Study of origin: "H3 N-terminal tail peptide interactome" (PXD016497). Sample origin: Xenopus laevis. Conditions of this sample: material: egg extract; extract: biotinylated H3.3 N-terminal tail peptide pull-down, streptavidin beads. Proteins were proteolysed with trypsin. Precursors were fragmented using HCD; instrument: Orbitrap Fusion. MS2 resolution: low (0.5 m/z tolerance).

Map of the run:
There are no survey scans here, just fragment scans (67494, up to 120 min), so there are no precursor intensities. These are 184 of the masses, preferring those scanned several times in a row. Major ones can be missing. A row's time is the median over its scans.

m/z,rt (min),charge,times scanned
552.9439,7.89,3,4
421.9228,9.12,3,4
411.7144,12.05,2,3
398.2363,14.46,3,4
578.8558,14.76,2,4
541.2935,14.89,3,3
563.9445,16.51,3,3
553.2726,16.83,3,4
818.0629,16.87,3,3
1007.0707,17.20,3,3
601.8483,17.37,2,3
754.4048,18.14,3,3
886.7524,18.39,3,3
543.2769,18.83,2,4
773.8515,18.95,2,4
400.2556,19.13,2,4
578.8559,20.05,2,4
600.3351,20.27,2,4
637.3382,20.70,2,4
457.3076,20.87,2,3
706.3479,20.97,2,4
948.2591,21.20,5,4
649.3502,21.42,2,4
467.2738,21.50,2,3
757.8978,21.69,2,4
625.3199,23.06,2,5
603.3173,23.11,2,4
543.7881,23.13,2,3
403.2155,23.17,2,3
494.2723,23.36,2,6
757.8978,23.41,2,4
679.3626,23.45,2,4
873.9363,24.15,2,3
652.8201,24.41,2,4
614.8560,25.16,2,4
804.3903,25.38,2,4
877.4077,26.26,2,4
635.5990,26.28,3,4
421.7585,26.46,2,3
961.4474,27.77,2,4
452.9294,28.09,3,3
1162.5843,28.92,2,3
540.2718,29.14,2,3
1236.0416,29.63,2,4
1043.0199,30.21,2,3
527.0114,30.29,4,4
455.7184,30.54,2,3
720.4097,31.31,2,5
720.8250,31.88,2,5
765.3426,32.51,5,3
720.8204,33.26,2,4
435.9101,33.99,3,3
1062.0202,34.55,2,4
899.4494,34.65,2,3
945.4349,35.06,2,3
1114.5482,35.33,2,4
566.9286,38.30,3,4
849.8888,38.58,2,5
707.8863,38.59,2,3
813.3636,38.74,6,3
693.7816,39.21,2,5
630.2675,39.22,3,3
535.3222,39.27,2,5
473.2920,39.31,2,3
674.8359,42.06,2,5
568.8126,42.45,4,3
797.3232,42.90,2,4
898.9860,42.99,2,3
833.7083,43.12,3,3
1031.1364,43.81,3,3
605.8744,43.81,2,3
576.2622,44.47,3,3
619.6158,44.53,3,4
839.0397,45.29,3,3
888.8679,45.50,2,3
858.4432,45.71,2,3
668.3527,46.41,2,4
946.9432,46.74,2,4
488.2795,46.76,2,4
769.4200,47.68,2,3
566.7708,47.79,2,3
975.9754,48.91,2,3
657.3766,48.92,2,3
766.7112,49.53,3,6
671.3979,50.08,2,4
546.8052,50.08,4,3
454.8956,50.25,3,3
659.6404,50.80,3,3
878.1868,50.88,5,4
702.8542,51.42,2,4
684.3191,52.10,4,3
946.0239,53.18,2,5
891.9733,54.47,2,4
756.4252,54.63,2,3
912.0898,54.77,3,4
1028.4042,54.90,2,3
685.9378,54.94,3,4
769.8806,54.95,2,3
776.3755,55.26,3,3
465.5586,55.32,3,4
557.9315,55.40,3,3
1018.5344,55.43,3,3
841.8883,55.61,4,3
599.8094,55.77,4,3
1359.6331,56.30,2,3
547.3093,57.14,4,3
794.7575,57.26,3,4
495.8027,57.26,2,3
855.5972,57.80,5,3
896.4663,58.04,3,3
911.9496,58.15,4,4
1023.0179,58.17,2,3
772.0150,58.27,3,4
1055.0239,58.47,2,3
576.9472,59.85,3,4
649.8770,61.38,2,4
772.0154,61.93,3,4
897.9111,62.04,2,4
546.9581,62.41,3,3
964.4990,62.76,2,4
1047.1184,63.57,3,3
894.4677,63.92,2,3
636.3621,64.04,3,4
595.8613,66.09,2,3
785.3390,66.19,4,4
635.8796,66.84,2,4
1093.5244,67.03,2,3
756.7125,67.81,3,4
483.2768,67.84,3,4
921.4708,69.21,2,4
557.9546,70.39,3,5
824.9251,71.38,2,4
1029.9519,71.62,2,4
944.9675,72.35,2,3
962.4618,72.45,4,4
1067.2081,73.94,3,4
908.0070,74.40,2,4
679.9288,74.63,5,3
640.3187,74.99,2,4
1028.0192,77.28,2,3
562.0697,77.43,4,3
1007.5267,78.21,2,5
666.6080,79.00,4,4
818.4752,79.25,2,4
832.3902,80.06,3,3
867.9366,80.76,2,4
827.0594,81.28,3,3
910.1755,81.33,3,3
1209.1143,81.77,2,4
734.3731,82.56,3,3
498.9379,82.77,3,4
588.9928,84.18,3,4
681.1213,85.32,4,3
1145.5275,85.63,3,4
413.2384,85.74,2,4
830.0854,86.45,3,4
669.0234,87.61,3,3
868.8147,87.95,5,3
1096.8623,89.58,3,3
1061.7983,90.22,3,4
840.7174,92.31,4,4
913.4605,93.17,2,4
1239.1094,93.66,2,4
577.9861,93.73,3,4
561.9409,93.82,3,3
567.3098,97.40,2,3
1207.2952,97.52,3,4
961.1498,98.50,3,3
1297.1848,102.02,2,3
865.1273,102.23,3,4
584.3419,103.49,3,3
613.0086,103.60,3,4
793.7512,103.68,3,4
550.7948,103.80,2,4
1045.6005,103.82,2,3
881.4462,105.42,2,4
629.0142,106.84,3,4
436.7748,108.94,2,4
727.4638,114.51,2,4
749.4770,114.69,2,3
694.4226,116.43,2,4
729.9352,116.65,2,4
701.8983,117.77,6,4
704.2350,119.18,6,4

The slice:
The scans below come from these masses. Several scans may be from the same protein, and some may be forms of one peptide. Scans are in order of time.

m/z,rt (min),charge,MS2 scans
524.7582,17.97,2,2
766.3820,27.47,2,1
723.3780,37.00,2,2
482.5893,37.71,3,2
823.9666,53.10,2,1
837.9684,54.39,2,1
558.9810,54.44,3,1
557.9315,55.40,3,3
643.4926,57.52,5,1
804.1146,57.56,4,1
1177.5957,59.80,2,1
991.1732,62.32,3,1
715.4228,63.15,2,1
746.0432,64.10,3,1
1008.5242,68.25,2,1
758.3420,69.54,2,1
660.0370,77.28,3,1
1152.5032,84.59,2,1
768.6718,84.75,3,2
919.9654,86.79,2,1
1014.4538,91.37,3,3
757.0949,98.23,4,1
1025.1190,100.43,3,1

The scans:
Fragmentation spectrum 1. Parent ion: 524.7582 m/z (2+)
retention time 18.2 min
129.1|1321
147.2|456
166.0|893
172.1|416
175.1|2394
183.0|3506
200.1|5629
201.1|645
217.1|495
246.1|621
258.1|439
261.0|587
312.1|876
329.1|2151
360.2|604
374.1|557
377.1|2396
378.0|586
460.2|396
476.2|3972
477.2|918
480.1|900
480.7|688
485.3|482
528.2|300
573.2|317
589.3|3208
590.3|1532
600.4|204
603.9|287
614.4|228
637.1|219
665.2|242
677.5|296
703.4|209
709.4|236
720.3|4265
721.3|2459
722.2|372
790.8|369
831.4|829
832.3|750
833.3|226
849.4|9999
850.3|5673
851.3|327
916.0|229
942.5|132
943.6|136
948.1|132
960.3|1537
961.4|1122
Match: AQEMLVSDR (almost certain, 99%)
Source protein: PCI domain-containing protein (XELAEV_18046070mg, A0A974BSZ1)
Fragment matches:
* 175.1 = y1
* 377.1 = y3
* 476.2 = y4
* 589.3 = y5
* 720.3 = y6
* 849.4 = y7
* 200.1 = b2
* 329.1 = b3
* 460.2 = b4
* 573.2 = b5
* 360.2 = y3-NH3
* 703.4 = y6-NH3
* 831.4 = y7-H2O
* 960.3 = y8-NH3
* 183.0 = b2-NH3
* 312.1 = b3-NH3
* 172.1 = a2
* 378.0 = y3 isotope
* 477.2 = y4 isotope
* 590.3 = y5 isotope
* 721.3 = y6 isotope
* 850.3 = y7 isotope
* 961.4 = y8-NH3 isotope

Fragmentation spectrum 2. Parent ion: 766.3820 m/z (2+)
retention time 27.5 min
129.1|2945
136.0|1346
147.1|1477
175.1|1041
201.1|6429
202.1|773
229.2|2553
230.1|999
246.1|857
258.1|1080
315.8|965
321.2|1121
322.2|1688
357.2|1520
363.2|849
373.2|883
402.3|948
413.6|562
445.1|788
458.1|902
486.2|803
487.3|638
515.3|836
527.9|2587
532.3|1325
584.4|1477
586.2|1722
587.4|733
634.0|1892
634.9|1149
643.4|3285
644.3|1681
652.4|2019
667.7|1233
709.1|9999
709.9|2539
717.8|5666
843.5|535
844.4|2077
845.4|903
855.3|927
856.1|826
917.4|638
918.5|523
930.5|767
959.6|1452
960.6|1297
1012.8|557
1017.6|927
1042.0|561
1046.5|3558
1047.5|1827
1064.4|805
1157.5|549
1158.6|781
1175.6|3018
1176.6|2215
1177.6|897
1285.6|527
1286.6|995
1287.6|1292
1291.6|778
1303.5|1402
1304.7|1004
Match: DIQESDEEALRVK (almost certain, 99%)
Source protein: PCI domain-containing protein (XELAEV_18046070mg, A0A974BSZ1)
Fragment matches:
* 147.1 = y1
* 246.1 = y2
* 402.3 = y3
* 515.3 = y4
* 586.2 = y5
* 844.4 = y7
* 959.6 = y8
* 1046.5 = y9
* 1175.6 = y10
* 1303.5 = y11
* 652.4 = y11++
* 709.1 = y12++
* 357.2 = b3
* 486.2 = b4
* 1286.6 = b11
* 129.1 = y1-H2O
* 413.6 = y7-H2O++
* 1157.5 = y10-H2O
* 1158.6 = y10-NH3
* 1285.6 = y11-H2O
* 643.4 = y11-H2O++
* 201.1 = a2
* 458.1 = a4
* 229.2 = b2 or y2-NH3
* 587.4 = y5 isotope
* 845.4 = y7 isotope
* 1047.5 = y9 isotope
* 1176.6 = y10 isotope
* 1304.7 = y11 isotope

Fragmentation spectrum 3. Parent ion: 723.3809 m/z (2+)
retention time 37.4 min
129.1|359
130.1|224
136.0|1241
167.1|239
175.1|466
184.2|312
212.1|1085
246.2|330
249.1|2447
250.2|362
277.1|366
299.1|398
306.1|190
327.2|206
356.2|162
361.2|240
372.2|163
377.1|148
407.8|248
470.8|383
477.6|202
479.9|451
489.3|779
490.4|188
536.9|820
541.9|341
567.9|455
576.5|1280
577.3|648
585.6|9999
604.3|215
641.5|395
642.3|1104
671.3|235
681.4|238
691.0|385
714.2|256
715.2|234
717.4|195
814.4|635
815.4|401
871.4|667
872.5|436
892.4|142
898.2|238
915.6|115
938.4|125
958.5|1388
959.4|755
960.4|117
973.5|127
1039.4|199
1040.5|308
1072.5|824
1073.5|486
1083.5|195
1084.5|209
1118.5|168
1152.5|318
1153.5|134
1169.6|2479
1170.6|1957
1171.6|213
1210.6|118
Match: YIPNSGPLDKWR (almost certain, 99%)
Source protein: Rpl10-prov protein (rpl10.S, Q7ZXK4)
Fragment matches:
* 175.1 = y1
* 361.2 = y2
* 489.3 = y3
* 604.3 = y4
* 717.4 = y5
* 407.8 = y6++
* 871.4 = y7
* 958.5 = y8
* 479.9 = y8++
* 1072.5 = y9
* 536.9 = y9++
* 1169.6 = y10
* 585.6 = y10++
* 642.3 = y11++
* 277.1 = b2
* 1152.5 = y10-NH3
* 576.5 = y10-H2O++
* 249.1 = a2
* 490.4 = y3 isotope
* 872.5 = y7 isotope
* 959.4 = y8 isotope
* 1073.5 = y9 isotope
* 1153.5 = y10-NH3 isotope
* 1170.6 = y10 isotope

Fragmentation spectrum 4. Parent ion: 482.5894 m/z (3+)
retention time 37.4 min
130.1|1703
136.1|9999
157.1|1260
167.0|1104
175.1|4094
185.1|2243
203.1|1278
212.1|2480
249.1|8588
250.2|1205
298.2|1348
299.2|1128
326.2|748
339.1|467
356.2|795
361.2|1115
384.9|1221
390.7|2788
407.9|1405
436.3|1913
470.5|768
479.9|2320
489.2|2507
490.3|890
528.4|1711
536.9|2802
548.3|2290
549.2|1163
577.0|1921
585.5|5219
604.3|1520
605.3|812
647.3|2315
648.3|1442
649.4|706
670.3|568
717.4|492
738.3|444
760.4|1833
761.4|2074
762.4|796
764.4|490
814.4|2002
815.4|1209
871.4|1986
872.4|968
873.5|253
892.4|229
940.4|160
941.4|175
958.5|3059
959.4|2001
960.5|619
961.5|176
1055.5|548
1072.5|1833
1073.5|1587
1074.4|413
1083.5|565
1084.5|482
The same neutral mass as scan 3, at another charge and at about the same time. Shared peaks include that scan's y5, y6++, y7, y8, y8++, y9, y9++ and y10++.
Match: YIPNSGPLDKWR (almost certain, 99%)
Source protein: Rpl10-prov protein (rpl10.S, Q7ZXK4)
Fragment matches:
* 175.1 = y1
* 361.2 = y2
* 489.2 = y3
* 604.3 = y4
* 717.4 = y5
* 814.4 = y6
* 407.9 = y6++
* 871.4 = y7
* 436.3 = y7++
* 958.5 = y8
* 479.9 = y8++
* 1072.5 = y9
* 536.9 = y9++
* 585.5 = y10++
* 390.7 = y10+++
* 157.1 = y1-H2O
* 1055.5 = y9-NH3
* 249.1 = a2
* 136.1 = Imm-Y
* 490.3 = y3 isotope
* 815.4 = y6 isotope
* 872.4 = y7 isotope
* 959.4 = y8 isotope
* 1073.5 = y9 isotope

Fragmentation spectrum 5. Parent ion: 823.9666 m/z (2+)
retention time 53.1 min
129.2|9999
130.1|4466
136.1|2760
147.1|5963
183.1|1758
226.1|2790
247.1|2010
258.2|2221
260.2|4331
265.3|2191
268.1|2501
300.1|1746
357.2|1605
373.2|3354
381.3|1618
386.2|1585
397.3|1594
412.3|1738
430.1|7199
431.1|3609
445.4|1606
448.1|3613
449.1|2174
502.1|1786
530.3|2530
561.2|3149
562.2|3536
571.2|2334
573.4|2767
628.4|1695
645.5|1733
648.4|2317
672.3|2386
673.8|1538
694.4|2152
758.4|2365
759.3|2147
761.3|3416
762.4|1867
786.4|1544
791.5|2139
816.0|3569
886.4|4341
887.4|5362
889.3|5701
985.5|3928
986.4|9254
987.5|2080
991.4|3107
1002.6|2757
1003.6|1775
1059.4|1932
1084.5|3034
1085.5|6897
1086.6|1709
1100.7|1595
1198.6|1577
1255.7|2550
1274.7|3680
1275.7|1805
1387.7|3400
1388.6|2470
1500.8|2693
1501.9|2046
Match: RYQEALQLGSQLLK (almost certain, 99%)
Source protein: PCI domain-containing protein (XELAEV_18046070mg, A0A974BSZ1)
Fragment matches:
* 147.1 = y1
* 260.2 = y2
* 373.2 = y3
* 645.5 = y6
* 758.4 = y7
* 886.4 = y8
* 448.1 = b3
* 648.4 = b5
* 761.3 = b6
* 889.3 = b7
* 445.4 = b7++
* 1002.6 = b8
* 1059.4 = b9
* 530.3 = b9++
* 1274.7 = b11
* 1387.7 = b12
* 694.4 = b12++
* 1500.8 = b13
* 571.2 = y5-NH3
* 430.1 = b3-H2O
* 129.2 = a1 or y1-H2O
* 136.1 = Imm-Y
* 762.4 = b6 isotope
* 1003.6 = b8 isotope
* 1275.7 = b11 isotope
* 1388.6 = b12 isotope
* 1501.9 = b13 isotope

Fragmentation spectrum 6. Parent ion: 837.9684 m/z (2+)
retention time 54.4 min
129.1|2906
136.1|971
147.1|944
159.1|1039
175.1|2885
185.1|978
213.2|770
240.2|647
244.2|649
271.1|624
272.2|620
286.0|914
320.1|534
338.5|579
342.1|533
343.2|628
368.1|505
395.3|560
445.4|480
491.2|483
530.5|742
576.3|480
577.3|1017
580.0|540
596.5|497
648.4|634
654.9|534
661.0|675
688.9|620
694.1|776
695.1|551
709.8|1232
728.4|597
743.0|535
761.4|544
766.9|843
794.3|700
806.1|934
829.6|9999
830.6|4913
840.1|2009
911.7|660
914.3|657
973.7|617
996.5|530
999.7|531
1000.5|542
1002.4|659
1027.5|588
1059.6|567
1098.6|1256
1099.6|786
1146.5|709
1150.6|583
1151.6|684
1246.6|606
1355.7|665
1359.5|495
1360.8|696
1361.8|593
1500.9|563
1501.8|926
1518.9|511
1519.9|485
Match: RYQEALQLGSQLLR (almost certain, 99%)
Source protein: a variant or close relative of PCI domain-containing protein (XELAEV_18046070mg, A0A974BSZ1)
Fragment matches:
* 175.1 = y1
* 1027.5 = y9
* 1098.6 = y10
* 1355.7 = y12
* 1518.9 = y13
* 320.1 = b2
* 577.3 = b4
* 648.4 = b5
* 761.4 = b6
* 1002.4 = b8
* 1059.6 = b9
* 1146.5 = b10
* 271.1 = y2-NH3
* 1501.8 = y13-NH3
* 129.1 = a1
* 1246.6 = a11
* 136.1 = Imm-Y
* 1099.6 = y10 isotope
* 1519.9 = y13 isotope

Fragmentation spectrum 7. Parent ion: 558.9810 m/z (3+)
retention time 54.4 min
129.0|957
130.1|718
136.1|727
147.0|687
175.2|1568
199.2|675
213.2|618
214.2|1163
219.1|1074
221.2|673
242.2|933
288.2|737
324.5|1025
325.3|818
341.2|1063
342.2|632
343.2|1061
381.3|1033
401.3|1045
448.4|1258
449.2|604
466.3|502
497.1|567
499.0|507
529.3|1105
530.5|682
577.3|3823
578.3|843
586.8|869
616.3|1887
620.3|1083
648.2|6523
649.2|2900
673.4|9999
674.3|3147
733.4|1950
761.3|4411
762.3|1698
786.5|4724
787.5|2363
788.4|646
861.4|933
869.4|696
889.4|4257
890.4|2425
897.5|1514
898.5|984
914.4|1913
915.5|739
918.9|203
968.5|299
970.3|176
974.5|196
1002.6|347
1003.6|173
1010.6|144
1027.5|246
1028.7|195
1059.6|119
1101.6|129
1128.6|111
Same neutral mass as scan 6, in a different charge state and at about the same time. Recurring here: that scan's b4, b5, b6, b8, b9, y1 and y9.
Match: RYQEALQLGSQLLR (almost certain, 99%)
Source protein: a variant or close relative of PCI domain-containing protein (XELAEV_18046070mg, A0A974BSZ1)
Fragment matches:
* 175.2 = y1
* 288.2 = y2
* 401.3 = y3
* 529.3 = y4
* 616.3 = y5
* 673.4 = y6
* 786.5 = y7
* 914.4 = y8
* 1027.5 = y9
* 577.3 = b4
* 648.2 = b5
* 324.5 = b5++
* 761.3 = b6
* 381.3 = b6++
* 889.4 = b7
* 1002.6 = b8
* 1059.6 = b9
* 897.5 = y8-NH3
* 129.0 = a1
* 620.3 = a5
* 733.4 = a6
* 136.1 = Imm-Y
* 578.3 = b4 isotope
* 649.2 = b5 isotope
* 674.3 = y6 isotope
* 762.3 = b6 isotope
* 787.5 = y7 isotope
* 890.4 = b7 isotope
* 898.5 = y8-NH3 isotope
* 915.5 = y8 isotope
* 1003.6 = b8 isotope
* 1028.7 = y9 isotope

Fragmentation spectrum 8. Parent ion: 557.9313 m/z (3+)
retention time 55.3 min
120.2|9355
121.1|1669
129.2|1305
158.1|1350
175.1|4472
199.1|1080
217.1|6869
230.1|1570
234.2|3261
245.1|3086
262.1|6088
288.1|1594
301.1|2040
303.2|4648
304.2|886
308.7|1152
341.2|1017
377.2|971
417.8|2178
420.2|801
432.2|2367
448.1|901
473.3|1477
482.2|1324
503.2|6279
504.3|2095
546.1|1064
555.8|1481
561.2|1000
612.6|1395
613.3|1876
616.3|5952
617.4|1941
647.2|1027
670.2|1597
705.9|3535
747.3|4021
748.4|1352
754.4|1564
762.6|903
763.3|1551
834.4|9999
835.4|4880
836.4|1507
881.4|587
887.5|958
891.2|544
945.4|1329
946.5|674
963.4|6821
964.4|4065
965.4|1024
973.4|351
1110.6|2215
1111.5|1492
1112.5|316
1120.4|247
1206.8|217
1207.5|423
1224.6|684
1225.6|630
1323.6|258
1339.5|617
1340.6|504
Match: FNADNFESMLAEKR (almost certain, 99%)
Source protein: Rpl10-prov protein (rpl10.S, Q7ZXK4)
Fragment matches:
* 175.1 = y1
* 303.2 = y2
* 432.2 = y3
* 217.1 = y3++
* 503.2 = y4
* 616.3 = y5
* 308.7 = y5++
* 747.3 = y6
* 834.4 = y7
* 417.8 = y7++
* 963.4 = y8
* 482.2 = y8++
* 1110.6 = y9
* 555.8 = y9++
* 1224.6 = y10
* 612.6 = y10++
* 1339.5 = y11
* 670.2 = y11++
* 705.9 = y12++
* 763.3 = y13++
* 262.1 = b2
* 448.1 = b4
* 945.4 = y8-H2O
* 473.3 = y8-H2O++
* 1207.5 = y10-NH3
* 245.1 = b2-NH3
* 234.2 = a2
* 120.2 = Imm-F
* 504.3 = y4 isotope
* 617.4 = y5 isotope
* 748.4 = y6 isotope
* 835.4 = y7 isotope
* 946.5 = y8-H2O isotope
* 964.4 = y8 isotope
* 1111.5 = y9 isotope
* 1225.6 = y10 isotope
* 1340.6 = y11 isotope

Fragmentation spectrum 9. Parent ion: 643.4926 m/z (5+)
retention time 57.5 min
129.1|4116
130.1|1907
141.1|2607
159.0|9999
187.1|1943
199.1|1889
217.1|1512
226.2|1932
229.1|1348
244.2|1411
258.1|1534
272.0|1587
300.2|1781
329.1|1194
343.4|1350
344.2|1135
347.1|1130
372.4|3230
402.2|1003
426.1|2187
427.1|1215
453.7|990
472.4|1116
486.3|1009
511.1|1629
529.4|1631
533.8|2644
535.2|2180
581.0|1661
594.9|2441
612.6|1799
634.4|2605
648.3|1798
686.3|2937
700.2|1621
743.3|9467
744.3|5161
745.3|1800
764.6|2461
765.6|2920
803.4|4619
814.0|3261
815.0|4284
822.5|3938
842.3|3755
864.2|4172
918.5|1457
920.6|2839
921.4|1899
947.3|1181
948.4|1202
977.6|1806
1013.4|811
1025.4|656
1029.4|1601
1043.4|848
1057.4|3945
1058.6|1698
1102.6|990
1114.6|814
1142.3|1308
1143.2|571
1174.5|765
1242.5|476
Match: DEHEHTYDDKEEVVLWMNTVGPYHNR (almost certain, 99%)
Source protein: Transmembrane 9 superfamily member (XELAEV_18034809mg, A0A974CGR9)
Fragment matches:
* 426.1 = y3
* 686.3 = y5
* 743.3 = y6
* 372.4 = y6++
* 842.3 = y7
* 1057.4 = y9
* 594.9 = y10++
* 822.5 = y20+++
* 511.1 = b4
* 1142.3 = b9
* 700.2 = b11++
* 764.6 = b12++
* 814.0 = b13++
* 864.2 = b14++
* 920.6 = b15++
* 1013.4 = b16++
* 272.0 = y2-NH3
* 217.1 = a2
* 1242.5 = a10
* 159.0 = Imm-W
* 744.3 = y6 isotope
* 1058.6 = y9 isotope
* 1143.2 = b9 isotope

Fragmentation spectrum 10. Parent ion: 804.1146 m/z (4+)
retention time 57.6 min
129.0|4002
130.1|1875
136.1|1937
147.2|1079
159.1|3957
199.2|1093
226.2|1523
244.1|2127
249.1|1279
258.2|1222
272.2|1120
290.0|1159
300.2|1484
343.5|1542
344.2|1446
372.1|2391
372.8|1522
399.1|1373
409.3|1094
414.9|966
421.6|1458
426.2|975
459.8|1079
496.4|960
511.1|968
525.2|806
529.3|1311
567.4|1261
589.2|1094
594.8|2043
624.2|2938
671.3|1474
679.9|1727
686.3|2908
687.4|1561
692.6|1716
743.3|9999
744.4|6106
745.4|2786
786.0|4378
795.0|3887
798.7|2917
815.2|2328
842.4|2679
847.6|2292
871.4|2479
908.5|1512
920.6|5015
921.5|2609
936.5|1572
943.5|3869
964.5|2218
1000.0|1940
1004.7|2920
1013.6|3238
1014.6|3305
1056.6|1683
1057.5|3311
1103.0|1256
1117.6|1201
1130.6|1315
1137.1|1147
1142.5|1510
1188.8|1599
Same neutral mass as scan 9, in a different charge state and at about the same time. Shared peaks include scan 9's b15++, b16++, y3, y5, y6, y7, y9 and y10++.
Match: DEHEHTYDDKEEVVLWMNTVGPYHNR (highly likely, 90%)
Source protein: Transmembrane 9 superfamily member (XELAEV_18034809mg, A0A974CGR9)
Fragment matches:
* 426.2 = y3
* 589.2 = y4
* 686.3 = y5
* 743.3 = y6
* 842.4 = y7
* 943.5 = y8
* 1057.5 = y9
* 529.3 = y9++
* 594.8 = y10++
* 511.1 = b4
* 1142.5 = b9
* 920.6 = b15++
* 1013.6 = b16++
* 136.1 = Imm-Y
* 159.1 = Imm-W
* 687.4 = y5 isotope
* 744.4 = y6 isotope

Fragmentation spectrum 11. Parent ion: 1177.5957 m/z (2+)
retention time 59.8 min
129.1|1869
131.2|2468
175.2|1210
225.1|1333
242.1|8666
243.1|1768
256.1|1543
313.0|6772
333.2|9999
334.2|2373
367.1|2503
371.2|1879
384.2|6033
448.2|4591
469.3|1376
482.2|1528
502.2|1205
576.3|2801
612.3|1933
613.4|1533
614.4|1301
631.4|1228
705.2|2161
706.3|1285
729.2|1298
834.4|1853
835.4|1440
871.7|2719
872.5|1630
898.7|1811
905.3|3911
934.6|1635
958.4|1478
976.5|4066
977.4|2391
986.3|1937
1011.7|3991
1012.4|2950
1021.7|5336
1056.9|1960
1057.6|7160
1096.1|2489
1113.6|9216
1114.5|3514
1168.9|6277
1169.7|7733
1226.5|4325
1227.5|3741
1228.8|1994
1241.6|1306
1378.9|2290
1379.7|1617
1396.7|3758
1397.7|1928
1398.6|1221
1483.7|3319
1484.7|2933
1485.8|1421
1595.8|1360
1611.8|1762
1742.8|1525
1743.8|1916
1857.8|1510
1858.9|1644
Match: LQAALDMQSGIIHAAEEKDWK (almost certain, 99%)
Source protein: PCI domain-containing protein (XELAEV_18046070mg, A0A974BSZ1)
Fragment matches:
* 333.2 = y2
* 448.2 = y3
* 576.3 = y4
* 705.2 = y5
* 834.4 = y6
* 905.3 = y7
* 976.5 = y8
* 1113.6 = y9
* 1226.5 = y10
* 1396.7 = y12
* 1483.7 = y13
* 1611.8 = y14
* 1742.8 = y15
* 1857.8 = y16
* 986.3 = y17++
* 1021.7 = y18++
* 1056.9 = y19++
* 242.1 = b2
* 313.0 = b3
* 384.2 = b4
* 612.3 = b6
* 958.4 = b9
* 1241.6 = b12
* 1011.7 = b19++
* 129.1 = y1-H2O
* 225.1 = b2-NH3
* 367.1 = b4-NH3
* 469.3 = a5
* 1168.9 = precursor-H2O++
* 706.3 = y5 isotope
* 977.4 = y8 isotope
* 1114.5 = y9 isotope
* 1227.5 = y10 isotope
* 1397.7 = y12 isotope
* 1484.7 = y13 isotope
* 1743.8 = y15 isotope
* 1858.9 = y16 isotope

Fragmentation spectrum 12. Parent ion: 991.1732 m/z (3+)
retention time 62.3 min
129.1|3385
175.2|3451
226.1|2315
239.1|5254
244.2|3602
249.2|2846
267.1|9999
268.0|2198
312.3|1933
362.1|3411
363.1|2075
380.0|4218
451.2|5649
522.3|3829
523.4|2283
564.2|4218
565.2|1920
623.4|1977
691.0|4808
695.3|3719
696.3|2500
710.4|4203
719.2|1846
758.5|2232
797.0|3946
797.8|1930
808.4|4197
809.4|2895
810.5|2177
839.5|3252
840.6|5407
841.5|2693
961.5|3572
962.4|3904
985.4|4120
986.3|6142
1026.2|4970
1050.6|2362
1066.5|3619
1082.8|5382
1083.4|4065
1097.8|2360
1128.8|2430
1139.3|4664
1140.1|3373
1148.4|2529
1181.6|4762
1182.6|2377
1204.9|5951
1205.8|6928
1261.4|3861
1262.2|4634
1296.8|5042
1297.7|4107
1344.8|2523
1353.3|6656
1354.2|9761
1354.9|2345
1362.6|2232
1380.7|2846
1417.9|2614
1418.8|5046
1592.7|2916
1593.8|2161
Match: HEIALMLLENGASPDAKDNLESTPLHR (almost certain, 99%)
Source protein: 26S proteasome non-ATPase regulatory subunit 10 (XELAEV_18042144mg, A0A974C393)
Fragment matches:
* 175.2 = y1
* 522.3 = y4
* 623.4 = y5
* 710.4 = y6
* 839.5 = y7
* 1066.5 = y9
* 1181.6 = y10
* 1380.7 = y12
* 1592.7 = y14
* 797.0 = y14++
* 840.6 = y15++
* 961.5 = y18++
* 1026.2 = y19++
* 1082.8 = y20++
* 1139.3 = y21++
* 1204.9 = y22++
* 1261.4 = y23++
* 1296.8 = y24++
* 1353.3 = y25++
* 1417.9 = y26++
* 267.1 = b2
* 451.2 = b4
* 226.1 = b4++
* 564.2 = b5
* 695.3 = b6
* 808.4 = b7
* 1050.6 = b9
* 239.1 = a2
* 312.3 = y2 or y5++
* 1362.6 = b13-NH3 or y12-H2O
* 985.4 = precursor-H2O+++
* 565.2 = b5 isotope
* 1182.6 = y10 isotope
* 1593.8 = y14 isotope

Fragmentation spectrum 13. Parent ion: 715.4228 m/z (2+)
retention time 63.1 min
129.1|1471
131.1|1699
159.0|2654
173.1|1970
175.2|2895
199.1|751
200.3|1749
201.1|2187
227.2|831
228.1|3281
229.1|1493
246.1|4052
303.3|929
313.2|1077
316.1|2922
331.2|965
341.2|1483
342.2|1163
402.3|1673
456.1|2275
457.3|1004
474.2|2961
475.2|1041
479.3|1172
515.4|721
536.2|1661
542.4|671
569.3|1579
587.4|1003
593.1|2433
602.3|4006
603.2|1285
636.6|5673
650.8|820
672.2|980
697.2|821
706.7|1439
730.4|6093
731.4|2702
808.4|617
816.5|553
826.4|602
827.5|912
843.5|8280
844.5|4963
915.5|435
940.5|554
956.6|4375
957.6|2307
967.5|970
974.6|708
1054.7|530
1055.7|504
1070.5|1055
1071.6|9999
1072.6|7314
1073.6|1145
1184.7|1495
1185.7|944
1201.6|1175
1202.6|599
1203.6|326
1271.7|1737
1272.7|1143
Match: SASIDILQSIVKR (almost certain, 99%)
Source protein: PCI domain-containing protein (XELAEV_18046070mg, A0A974BSZ1)
Fragment matches:
* 175.2 = y1
* 303.3 = y2
* 402.3 = y3
* 515.4 = y4
* 602.3 = y5
* 730.4 = y6
* 843.5 = y7
* 956.6 = y8
* 1071.6 = y9
* 536.2 = y9++
* 1184.7 = y10
* 593.1 = y10++
* 1271.7 = y11
* 636.6 = y11++
* 159.0 = b2
* 246.1 = b3
* 474.2 = b5
* 587.4 = b6
* 915.5 = b9
* 826.4 = y7-NH3
* 1054.7 = y9-NH3
* 228.1 = b3-H2O
* 341.2 = b4-H2O
* 456.1 = b5-H2O
* 569.3 = b6-H2O
* 131.1 = a2
* 331.2 = a4
* 706.7 = precursor-H2O++
* 475.2 = b5 isotope
* 603.2 = y5 isotope
* 731.4 = y6 isotope
* 844.5 = y7 isotope
* 957.6 = y8 isotope
* 1072.6 = y9 isotope
* 1185.7 = y10 isotope
* 1272.7 = y11 isotope

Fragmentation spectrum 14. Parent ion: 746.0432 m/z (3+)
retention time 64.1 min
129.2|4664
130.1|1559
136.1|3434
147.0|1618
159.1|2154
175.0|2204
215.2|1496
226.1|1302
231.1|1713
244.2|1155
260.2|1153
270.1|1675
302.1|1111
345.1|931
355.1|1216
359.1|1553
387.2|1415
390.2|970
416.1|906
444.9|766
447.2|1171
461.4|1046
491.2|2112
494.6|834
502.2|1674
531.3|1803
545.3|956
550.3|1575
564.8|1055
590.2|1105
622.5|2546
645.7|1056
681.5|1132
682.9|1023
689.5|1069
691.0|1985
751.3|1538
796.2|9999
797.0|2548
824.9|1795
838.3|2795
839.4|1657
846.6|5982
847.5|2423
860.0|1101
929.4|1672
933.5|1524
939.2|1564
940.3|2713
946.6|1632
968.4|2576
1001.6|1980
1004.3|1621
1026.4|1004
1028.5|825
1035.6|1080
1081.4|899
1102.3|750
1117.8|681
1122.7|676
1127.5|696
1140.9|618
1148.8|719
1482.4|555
Match: DDAGWTPLHIAASAGRDDIVR (almost certain, 99%)
Source protein: 26S proteasome non-ATPase regulatory subunit 10 (XELAEV_18042144mg, A0A974C393)
Fragment matches:
* 175.0 = y1
* 387.2 = y3
* 502.2 = y4
* 622.5 = y12++
* 691.0 = y13++
* 796.2 = y15++
* 531.3 = y15+++
* 846.6 = y16++
* 564.8 = y16+++
* 968.4 = y18++
* 645.7 = y18+++
* 231.1 = b2
* 302.1 = b3
* 359.1 = b4
* 838.3 = b8-H2O
* 159.1 = Imm-W
* 839.4 = b8-H2O isotope

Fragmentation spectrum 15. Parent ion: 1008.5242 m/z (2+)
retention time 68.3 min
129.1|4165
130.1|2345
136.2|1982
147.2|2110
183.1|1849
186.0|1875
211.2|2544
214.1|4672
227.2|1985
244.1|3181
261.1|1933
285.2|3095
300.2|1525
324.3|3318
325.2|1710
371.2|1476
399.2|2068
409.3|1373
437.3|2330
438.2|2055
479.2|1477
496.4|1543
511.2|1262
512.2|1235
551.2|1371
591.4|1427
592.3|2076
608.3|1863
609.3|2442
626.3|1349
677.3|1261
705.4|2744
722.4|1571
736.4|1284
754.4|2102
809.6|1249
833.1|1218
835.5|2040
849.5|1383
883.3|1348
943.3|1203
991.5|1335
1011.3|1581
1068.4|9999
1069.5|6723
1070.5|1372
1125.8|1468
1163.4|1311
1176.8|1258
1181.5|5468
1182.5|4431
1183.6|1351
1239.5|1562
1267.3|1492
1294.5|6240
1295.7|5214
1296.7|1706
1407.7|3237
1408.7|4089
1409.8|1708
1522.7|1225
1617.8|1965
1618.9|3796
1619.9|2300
Match: VNANPIIIIGQEQDSYGGK (almost certain, 99%)
Source protein: Pentraxin family member (LOC108699321, A0A1L8FBB8)
Fragment matches:
* 147.2 = y1
* 261.1 = y3
* 511.2 = y5
* 626.3 = y6
* 754.4 = y7
* 883.3 = y8
* 1011.3 = y9
* 1068.4 = y10
* 1181.5 = y11
* 1294.5 = y12
* 1407.7 = y13
* 1617.8 = y15
* 809.6 = y15++
* 214.1 = b2
* 285.2 = b3
* 399.2 = b4
* 609.3 = b6
* 722.4 = b7
* 835.5 = b8
* 129.1 = y1-H2O
* 244.1 = y3-NH3
* 608.3 = y6-H2O
* 736.4 = y7-H2O
* 479.2 = b5-NH3
* 592.3 = b6-NH3
* 705.4 = b7-NH3
* 371.2 = a4
* 186.0 = a2 or y2-H2O
* 591.4 = y11++ or b6-H2O
* 136.2 = Imm-Y
* 1069.5 = y10 isotope
* 1182.5 = y11 isotope
* 1295.7 = y12 isotope

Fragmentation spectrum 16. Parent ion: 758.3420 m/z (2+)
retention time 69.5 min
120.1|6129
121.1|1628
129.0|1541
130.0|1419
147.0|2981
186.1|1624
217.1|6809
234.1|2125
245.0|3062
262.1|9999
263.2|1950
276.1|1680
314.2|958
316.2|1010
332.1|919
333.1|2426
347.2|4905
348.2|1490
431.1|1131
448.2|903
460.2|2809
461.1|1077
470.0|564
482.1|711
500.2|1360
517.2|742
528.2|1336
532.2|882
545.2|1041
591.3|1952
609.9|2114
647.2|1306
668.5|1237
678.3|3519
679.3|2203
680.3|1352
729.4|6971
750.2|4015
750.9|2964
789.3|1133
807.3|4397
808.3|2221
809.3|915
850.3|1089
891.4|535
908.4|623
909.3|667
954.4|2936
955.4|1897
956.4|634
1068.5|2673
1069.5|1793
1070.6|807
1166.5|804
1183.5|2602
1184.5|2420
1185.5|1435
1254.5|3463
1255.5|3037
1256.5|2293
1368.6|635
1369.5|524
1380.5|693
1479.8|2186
Compared with scan 8, the neutral mass is about 156.10 Da lighter. The peaks in common include that scan's b2 and b4. Shifted by that mass: that scan's y2 to 147.0 (y1 here), y3 to 276.1 (y2 here), y4 to 347.2 (y3 here), y5 to 460.2 (y4 here), y6 to 591.3 (y5 here).
Match: FNADNFESMLAEK (almost certain, 99%)
Source protein: Rpl10-prov protein (rpl10.S, Q7ZXK4)
Fragment matches:
* 147.0 = y1
* 276.1 = y2
* 347.2 = y3
* 460.2 = y4
* 591.3 = y5
* 678.3 = y6
* 807.3 = y7
* 954.4 = y8
* 1068.5 = y9
* 1183.5 = y10
* 1254.5 = y11
* 1368.6 = y12
* 262.1 = b2
* 333.1 = b3
* 448.2 = b4
* 1369.5 = b12
* 129.0 = y1-H2O
* 789.3 = y7-H2O
* 1166.5 = y10-NH3
* 245.0 = b2-NH3
* 316.2 = b3-NH3
* 431.1 = b4-NH3
* 545.2 = b5-NH3
* 908.4 = b8-NH3
* 234.1 = a2
* 750.2 = precursor-NH3++
* 461.1 = y4 isotope
* 808.3 = y7 isotope
* 955.4 = y8 isotope
* 1069.5 = y9 isotope
* 1184.5 = y10 isotope
* 1255.5 = y11 isotope

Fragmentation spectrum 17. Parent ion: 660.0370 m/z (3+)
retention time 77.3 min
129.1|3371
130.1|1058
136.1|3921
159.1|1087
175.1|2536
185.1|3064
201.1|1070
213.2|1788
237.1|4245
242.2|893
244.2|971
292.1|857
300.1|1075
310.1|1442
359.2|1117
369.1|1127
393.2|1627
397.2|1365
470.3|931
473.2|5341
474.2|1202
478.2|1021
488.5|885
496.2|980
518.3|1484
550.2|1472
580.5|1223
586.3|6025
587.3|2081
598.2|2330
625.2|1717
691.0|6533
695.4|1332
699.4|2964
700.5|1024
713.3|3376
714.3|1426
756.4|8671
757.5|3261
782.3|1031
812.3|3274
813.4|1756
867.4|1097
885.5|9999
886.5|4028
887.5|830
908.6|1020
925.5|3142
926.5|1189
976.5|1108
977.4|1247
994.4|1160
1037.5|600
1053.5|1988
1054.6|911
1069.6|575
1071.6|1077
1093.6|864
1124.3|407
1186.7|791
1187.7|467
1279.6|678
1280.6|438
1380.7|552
Match: VLKEQPPDSVEGLLNALR (almost certain, 99%)
Source protein: CYFIP-related Rac1 interactor A isoform X1 (cyria.L, A0A8J0V9K4)
Fragment matches:
* 175.1 = y1
* 359.2 = y3
* 473.2 = y4
* 237.1 = y4++
* 586.3 = y5
* 699.4 = y6
* 756.4 = y7
* 885.5 = y8
* 1071.6 = y10
* 1186.7 = y11
* 1380.7 = y13
* 691.0 = y13++
* 213.2 = b2
* 470.3 = b4
* 598.2 = b5
* 695.4 = b6
* 994.4 = b9
* 1093.6 = b10
* 1279.6 = b12
* 867.4 = y8-H2O
* 1053.5 = y10-H2O
* 977.4 = b9-NH3
* 185.1 = a2
* 474.2 = y4 isotope
* 587.3 = y5 isotope
* 700.5 = y6 isotope
* 757.5 = y7 isotope
* 886.5 = y8 isotope
* 1054.6 = y10-H2O isotope
* 1187.7 = y11 isotope
* 1280.6 = b12 isotope

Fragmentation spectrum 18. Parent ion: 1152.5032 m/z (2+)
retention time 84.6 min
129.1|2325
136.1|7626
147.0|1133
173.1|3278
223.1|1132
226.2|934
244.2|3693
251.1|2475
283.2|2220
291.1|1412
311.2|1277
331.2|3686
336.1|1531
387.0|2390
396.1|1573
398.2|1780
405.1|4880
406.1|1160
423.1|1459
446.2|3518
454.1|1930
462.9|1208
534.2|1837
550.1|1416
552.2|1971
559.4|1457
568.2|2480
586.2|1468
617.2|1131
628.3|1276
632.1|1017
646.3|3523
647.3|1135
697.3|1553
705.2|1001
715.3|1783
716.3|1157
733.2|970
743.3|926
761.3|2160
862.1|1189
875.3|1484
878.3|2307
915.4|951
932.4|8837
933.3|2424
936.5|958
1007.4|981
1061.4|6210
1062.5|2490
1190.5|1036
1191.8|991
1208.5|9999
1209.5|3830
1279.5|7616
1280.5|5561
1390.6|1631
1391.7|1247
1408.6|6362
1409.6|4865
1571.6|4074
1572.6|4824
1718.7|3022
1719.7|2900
Match: TAYSYFYEAFEGNDSIDSPK (almost certain, 99%)
Source protein: PCI domain-containing protein (XELAEV_18046070mg, A0A974BSZ1)
Fragment matches:
* 147.0 = y1
* 244.2 = y2
* 331.2 = y3
* 446.2 = y4
* 559.4 = y5
* 646.3 = y6
* 761.3 = y7
* 875.3 = y8
* 932.4 = y9
* 1061.4 = y10
* 1208.5 = y11
* 1279.5 = y12
* 1408.6 = y13
* 1571.6 = y14
* 1718.7 = y15
* 173.1 = b2
* 336.1 = b3
* 423.1 = b4
* 586.2 = b5
* 733.2 = b6
* 129.1 = y1-H2O
* 226.2 = y2-H2O
* 628.3 = y6-H2O
* 743.3 = y7-H2O
* 915.4 = y9-NH3
* 1190.5 = y11-H2O
* 1390.6 = y13-H2O
* 405.1 = b4-H2O
* 568.2 = b5-H2O
* 715.3 = b6-H2O
* 878.3 = b7-H2O
* 1007.4 = b8-H2O
* 705.2 = a6 or y13++
* 136.1 = Imm-Y
* 406.1 = b4-H2O isotope
* 647.3 = y6 isotope
* 933.3 = y9 isotope
* 1062.5 = y10 isotope
* 1209.5 = y11 isotope
* 1280.5 = y12 isotope
* 1391.7 = y13-H2O isotope
* 1409.6 = y13 isotope
* 1572.6 = y14 isotope
* 1719.7 = y15 isotope

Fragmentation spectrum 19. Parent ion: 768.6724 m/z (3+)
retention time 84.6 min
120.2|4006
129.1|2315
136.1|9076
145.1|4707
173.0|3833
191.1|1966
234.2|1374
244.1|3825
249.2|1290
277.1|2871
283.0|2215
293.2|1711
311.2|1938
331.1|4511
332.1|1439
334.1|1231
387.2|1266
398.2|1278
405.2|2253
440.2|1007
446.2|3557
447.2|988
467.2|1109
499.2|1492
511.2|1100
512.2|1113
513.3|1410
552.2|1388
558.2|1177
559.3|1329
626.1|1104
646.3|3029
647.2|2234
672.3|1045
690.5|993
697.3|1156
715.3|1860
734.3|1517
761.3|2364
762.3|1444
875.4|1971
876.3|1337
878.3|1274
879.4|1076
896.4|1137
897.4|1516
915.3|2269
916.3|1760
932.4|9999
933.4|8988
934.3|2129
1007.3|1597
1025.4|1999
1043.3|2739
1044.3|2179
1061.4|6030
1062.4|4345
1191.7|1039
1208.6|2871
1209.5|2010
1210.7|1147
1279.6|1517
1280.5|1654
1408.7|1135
The same neutral mass as scan 18, at another charge and at about the same time. The peaks in common include scan 18's y6, y7, y8, y9, y10, y11, y12 and y13.
Match: TAYSYFYEAFEGNDSIDSPK (almost certain, 99%)
Source protein: PCI domain-containing protein (XELAEV_18046070mg, A0A974BSZ1)
Fragment matches:
* 244.1 = y2
* 331.1 = y3
* 446.2 = y4
* 559.3 = y5
* 646.3 = y6
* 761.3 = y7
* 875.4 = y8
* 932.4 = y9
* 1061.4 = y10
* 1208.6 = y11
* 1279.6 = y12
* 1408.7 = y13
* 173.0 = b2
* 896.4 = b7
* 1025.4 = b8
* 513.3 = b8++
* 129.1 = y1-H2O
* 405.2 = b4-H2O
* 878.3 = b7-H2O
* 1007.3 = b8-H2O
* 145.1 = a2
* 558.2 = a5
* 715.3 = b12++ or b6-H2O
* 120.2 = Imm-F
* 136.1 = Imm-Y
* 447.2 = y4 isotope
* 762.3 = y7 isotope
* 876.3 = y8 isotope
* 1062.4 = y10 isotope
* 1209.5 = y11 isotope

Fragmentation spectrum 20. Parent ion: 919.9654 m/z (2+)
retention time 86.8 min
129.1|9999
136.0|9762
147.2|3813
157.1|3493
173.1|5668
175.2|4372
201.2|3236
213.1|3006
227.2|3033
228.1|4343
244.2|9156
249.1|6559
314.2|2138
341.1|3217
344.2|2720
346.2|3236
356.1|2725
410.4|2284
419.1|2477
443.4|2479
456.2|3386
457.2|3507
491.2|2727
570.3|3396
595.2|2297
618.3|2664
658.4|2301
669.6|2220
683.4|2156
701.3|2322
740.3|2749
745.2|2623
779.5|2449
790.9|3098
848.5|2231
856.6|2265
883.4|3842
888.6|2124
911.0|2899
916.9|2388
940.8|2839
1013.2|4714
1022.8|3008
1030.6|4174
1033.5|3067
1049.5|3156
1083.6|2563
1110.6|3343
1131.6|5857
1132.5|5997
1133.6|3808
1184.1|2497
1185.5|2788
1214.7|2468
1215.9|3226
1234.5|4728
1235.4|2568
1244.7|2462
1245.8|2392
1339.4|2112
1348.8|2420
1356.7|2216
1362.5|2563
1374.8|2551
Match: SSAGYEITFSLLNPDPK (almost certain, 99%)
Source protein: MGC86278 protein (pigs.L, Q6AX37)
Fragment matches:
* 147.2 = y1
* 244.2 = y2
* 456.2 = y4
* 570.3 = y5
* 683.4 = y6
* 883.4 = y8
* 1030.6 = y9
* 1131.6 = y10
* 1244.7 = y11
* 175.2 = b2
* 595.2 = b6
* 129.1 = y1-H2O
* 779.5 = y7-NH3
* 1356.7 = y12-NH3
* 157.1 = b2-H2O
* 228.1 = b3-H2O
* 911.0 = precursor-H2O++
* 136.0 = Imm-Y
* 1245.8 = y11 isotope

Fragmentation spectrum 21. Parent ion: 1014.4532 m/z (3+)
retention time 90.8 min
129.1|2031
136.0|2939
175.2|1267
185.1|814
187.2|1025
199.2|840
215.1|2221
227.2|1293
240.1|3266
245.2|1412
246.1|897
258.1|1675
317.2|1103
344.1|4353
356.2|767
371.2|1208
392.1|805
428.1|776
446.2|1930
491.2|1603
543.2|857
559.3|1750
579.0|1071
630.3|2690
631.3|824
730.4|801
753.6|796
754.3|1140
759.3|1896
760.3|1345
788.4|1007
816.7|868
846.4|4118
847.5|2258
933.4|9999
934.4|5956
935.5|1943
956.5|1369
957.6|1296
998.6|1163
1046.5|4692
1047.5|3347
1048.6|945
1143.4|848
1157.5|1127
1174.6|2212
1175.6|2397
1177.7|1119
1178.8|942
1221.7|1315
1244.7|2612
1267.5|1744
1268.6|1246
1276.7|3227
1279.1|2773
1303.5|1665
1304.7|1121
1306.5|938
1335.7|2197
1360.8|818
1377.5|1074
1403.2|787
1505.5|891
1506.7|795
Match: VDEFPLCGHM(ox)VSDEYEQLSSEALEAAR (almost certain, 99%)
Source protein: Rpl10-prov protein (rpl10.S, Q7ZXK4)
Fragment matches:
* 175.2 = y1
* 246.1 = y2
* 317.2 = y3
* 446.2 = y4
* 559.3 = y5
* 630.3 = y6
* 759.3 = y7
* 846.4 = y8
* 933.4 = y9
* 1046.5 = y10
* 1174.6 = y11
* 215.1 = b2
* 344.1 = b3
* 491.2 = b4
* 1244.7 = b11
* 788.4 = b14++
* 998.6 = b17++
* 428.1 = y4-H2O
* 187.2 = a2
* 1303.5 = y12 or a12
* 136.0 = Imm-Y
* 631.3 = y6 isotope
* 847.5 = y8 isotope
* 1047.5 = y10 isotope

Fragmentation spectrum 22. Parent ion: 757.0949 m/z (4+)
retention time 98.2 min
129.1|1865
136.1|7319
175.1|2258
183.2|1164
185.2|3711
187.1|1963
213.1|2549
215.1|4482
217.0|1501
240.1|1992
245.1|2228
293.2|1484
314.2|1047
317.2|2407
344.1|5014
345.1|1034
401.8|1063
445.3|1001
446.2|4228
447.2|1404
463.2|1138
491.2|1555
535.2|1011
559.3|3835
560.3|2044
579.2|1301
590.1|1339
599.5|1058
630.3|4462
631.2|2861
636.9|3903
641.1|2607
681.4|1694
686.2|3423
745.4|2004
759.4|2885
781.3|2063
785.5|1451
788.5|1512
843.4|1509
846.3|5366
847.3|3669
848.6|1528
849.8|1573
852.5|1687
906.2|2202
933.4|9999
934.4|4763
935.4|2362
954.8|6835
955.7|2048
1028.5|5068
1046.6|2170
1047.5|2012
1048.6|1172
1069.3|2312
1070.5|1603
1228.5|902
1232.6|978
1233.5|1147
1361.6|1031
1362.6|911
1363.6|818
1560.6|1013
Against scan 21, this peptide measures about 15.99 Da lighter. The peaks in common include scan 21's y3, y4, y5, y6, y7, y8, y9 and y10. Shifted by that mass: scan 21's b11 to 1228.5.
Match: VDEFPLCGHMVSDEYEQLSSEALEAAR (almost certain, 99%)
Source protein: Rpl10-prov protein (rpl10.S, Q7ZXK4)
Fragment matches:
* 175.1 = y1
* 317.2 = y3
* 446.2 = y4
* 559.3 = y5
* 630.3 = y6
* 759.4 = y7
* 846.3 = y8
* 933.4 = y9
* 1046.6 = y10
* 215.1 = b2
* 344.1 = b3
* 491.2 = b4
* 1228.5 = b11
* 1028.5 = y10-H2O
* 843.4 = b8-H2O
* 187.1 = a2
* 463.2 = a4
* 136.1 = Imm-Y
* 447.2 = y4 isotope
* 847.3 = y8 isotope
* 934.4 = y9 isotope

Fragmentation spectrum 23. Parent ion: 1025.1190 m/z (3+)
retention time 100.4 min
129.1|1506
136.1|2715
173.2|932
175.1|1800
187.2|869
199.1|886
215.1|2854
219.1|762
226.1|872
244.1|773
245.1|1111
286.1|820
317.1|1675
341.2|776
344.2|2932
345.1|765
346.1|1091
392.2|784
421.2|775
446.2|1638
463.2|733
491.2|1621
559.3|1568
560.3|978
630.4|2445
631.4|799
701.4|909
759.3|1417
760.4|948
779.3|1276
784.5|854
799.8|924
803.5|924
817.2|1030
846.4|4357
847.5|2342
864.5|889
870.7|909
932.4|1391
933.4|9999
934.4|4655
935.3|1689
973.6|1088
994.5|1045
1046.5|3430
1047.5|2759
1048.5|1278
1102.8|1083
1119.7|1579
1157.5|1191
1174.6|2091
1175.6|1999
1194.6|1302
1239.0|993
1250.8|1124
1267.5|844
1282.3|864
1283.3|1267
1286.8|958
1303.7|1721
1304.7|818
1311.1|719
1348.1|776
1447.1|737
Relative to scan 22, the neutral mass is about 47.98 Da heavier. The peaks in common include that scan's y3, y4, y5, y6, y7, y8, y9 and y10.
Match: VDEFPLC(triox)GHMVSDEYEQLSSEALEAAR (more likely than not, 75%)
Source protein: Rpl10-prov protein (rpl10.S, Q7ZXK4), if the peptide is right
Fragment matches:
* 175.1 = y1
* 317.1 = y3
* 446.2 = y4
* 559.3 = y5
* 630.4 = y6
* 759.3 = y7
* 846.4 = y8
* 933.4 = y9
* 1046.5 = y10
* 1174.6 = y11
* 1303.7 = y12
* 215.1 = b2
* 344.2 = b3
* 491.2 = b4
* 701.4 = b6
* 1283.3 = y23-H2O++
* 187.2 = a2
* 463.2 = a4
* 136.1 = Imm-Y
* 631.4 = y6 isotope
* 847.5 = y8 isotope
* 934.4 = y9 isotope
* 1047.5 = y10 isotope
* 1304.7 = y12 isotope

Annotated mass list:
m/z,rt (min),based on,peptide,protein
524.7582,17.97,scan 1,AQEMLVSDR,PCI domain-containing protein (A0A974BSZ1)
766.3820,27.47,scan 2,DIQESDEEALRVK,PCI domain-containing protein (A0A974BSZ1)
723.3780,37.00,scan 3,YIPNSGPLDKWR,rpl10.S
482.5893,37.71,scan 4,YIPNSGPLDKWR,rpl10.S
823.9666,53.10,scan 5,RYQEALQLGSQLLK,PCI domain-containing protein (A0A974BSZ1)
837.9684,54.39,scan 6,RYQEALQLGSQLLR,a variant or close relative of PCI domain-containing protein (A0A974BSZ1)
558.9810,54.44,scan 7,RYQEALQLGSQLLR,a variant or close relative of PCI domain-containing protein (A0A974BSZ1)
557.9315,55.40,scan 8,FNADNFESMLAEKR,rpl10.S
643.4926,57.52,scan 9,DEHEHTYDDKEEVVLWMNTVGPYHNR,Transmembrane 9 superfamily member (A0A974CGR9)
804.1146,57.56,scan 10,DEHEHTYDDKEEVVLWMNTVGPYHNR,Transmembrane 9 superfamily member (A0A974CGR9)
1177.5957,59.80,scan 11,LQAALDMQSGIIHAAEEKDWK,PCI domain-containing protein (A0A974BSZ1)
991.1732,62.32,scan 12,HEIALMLLENGASPDAKDNLESTPLHR,26S proteasome non-ATPase regulatory subunit 10 (A0A974C393)
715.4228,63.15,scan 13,SASIDILQSIVKR,PCI domain-containing protein (A0A974BSZ1)
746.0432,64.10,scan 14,DDAGWTPLHIAASAGRDDIVR,26S proteasome non-ATPase regulatory subunit 10 (A0A974C393)
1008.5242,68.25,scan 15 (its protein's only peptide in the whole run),VNANPIIIIGQEQDSYGGK,Pentraxin family member (A0A1L8FBB8) (rests on one peptide)
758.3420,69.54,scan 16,FNADNFESMLAEK,rpl10.S
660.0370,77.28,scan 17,VLKEQPPDSVEGLLNALR,cyria.L
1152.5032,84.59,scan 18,TAYSYFYEAFEGNDSIDSPK,PCI domain-containing protein (A0A974BSZ1)
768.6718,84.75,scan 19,TAYSYFYEAFEGNDSIDSPK,PCI domain-containing protein (A0A974BSZ1)
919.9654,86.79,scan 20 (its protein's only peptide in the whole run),SSAGYEITFSLLNPDPK,pigs.L (rests on one peptide)
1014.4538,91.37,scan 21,VDEFPLCGHM(ox)VSDEYEQLSSEALEAAR,rpl10.S
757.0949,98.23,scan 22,VDEFPLCGHMVSDEYEQLSSEALEAAR,rpl10.S
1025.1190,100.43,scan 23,VDEFPLC(triox)GHMVSDEYEQLSSEALEAAR (uncertain),"rpl10.S, if the peptide is right"

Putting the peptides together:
- Scans 1, 2, 5, 6, 7, 11, 13, 18 and 19: 7 peptides of PCI domain-containing protein (XELAEV_18046070mg, A0A974BSZ1) or of its close relatives.
- Scans 3, 4, 8, 16, 21 and 22: 4 peptides of Rpl10-prov protein (rpl10.S, Q7ZXK4). These scans cover residues 43-69, 176-189 and 199-210 of its 215 residues. Scan 23 may belong here too.
- Scans 12 and 14: 2 peptides of 26S proteasome non-ATPase regulatory subunit 10 (XELAEV_18042144mg, A0A974C393). These scans cover residues 114-134 and 163-189 of its 270 residues.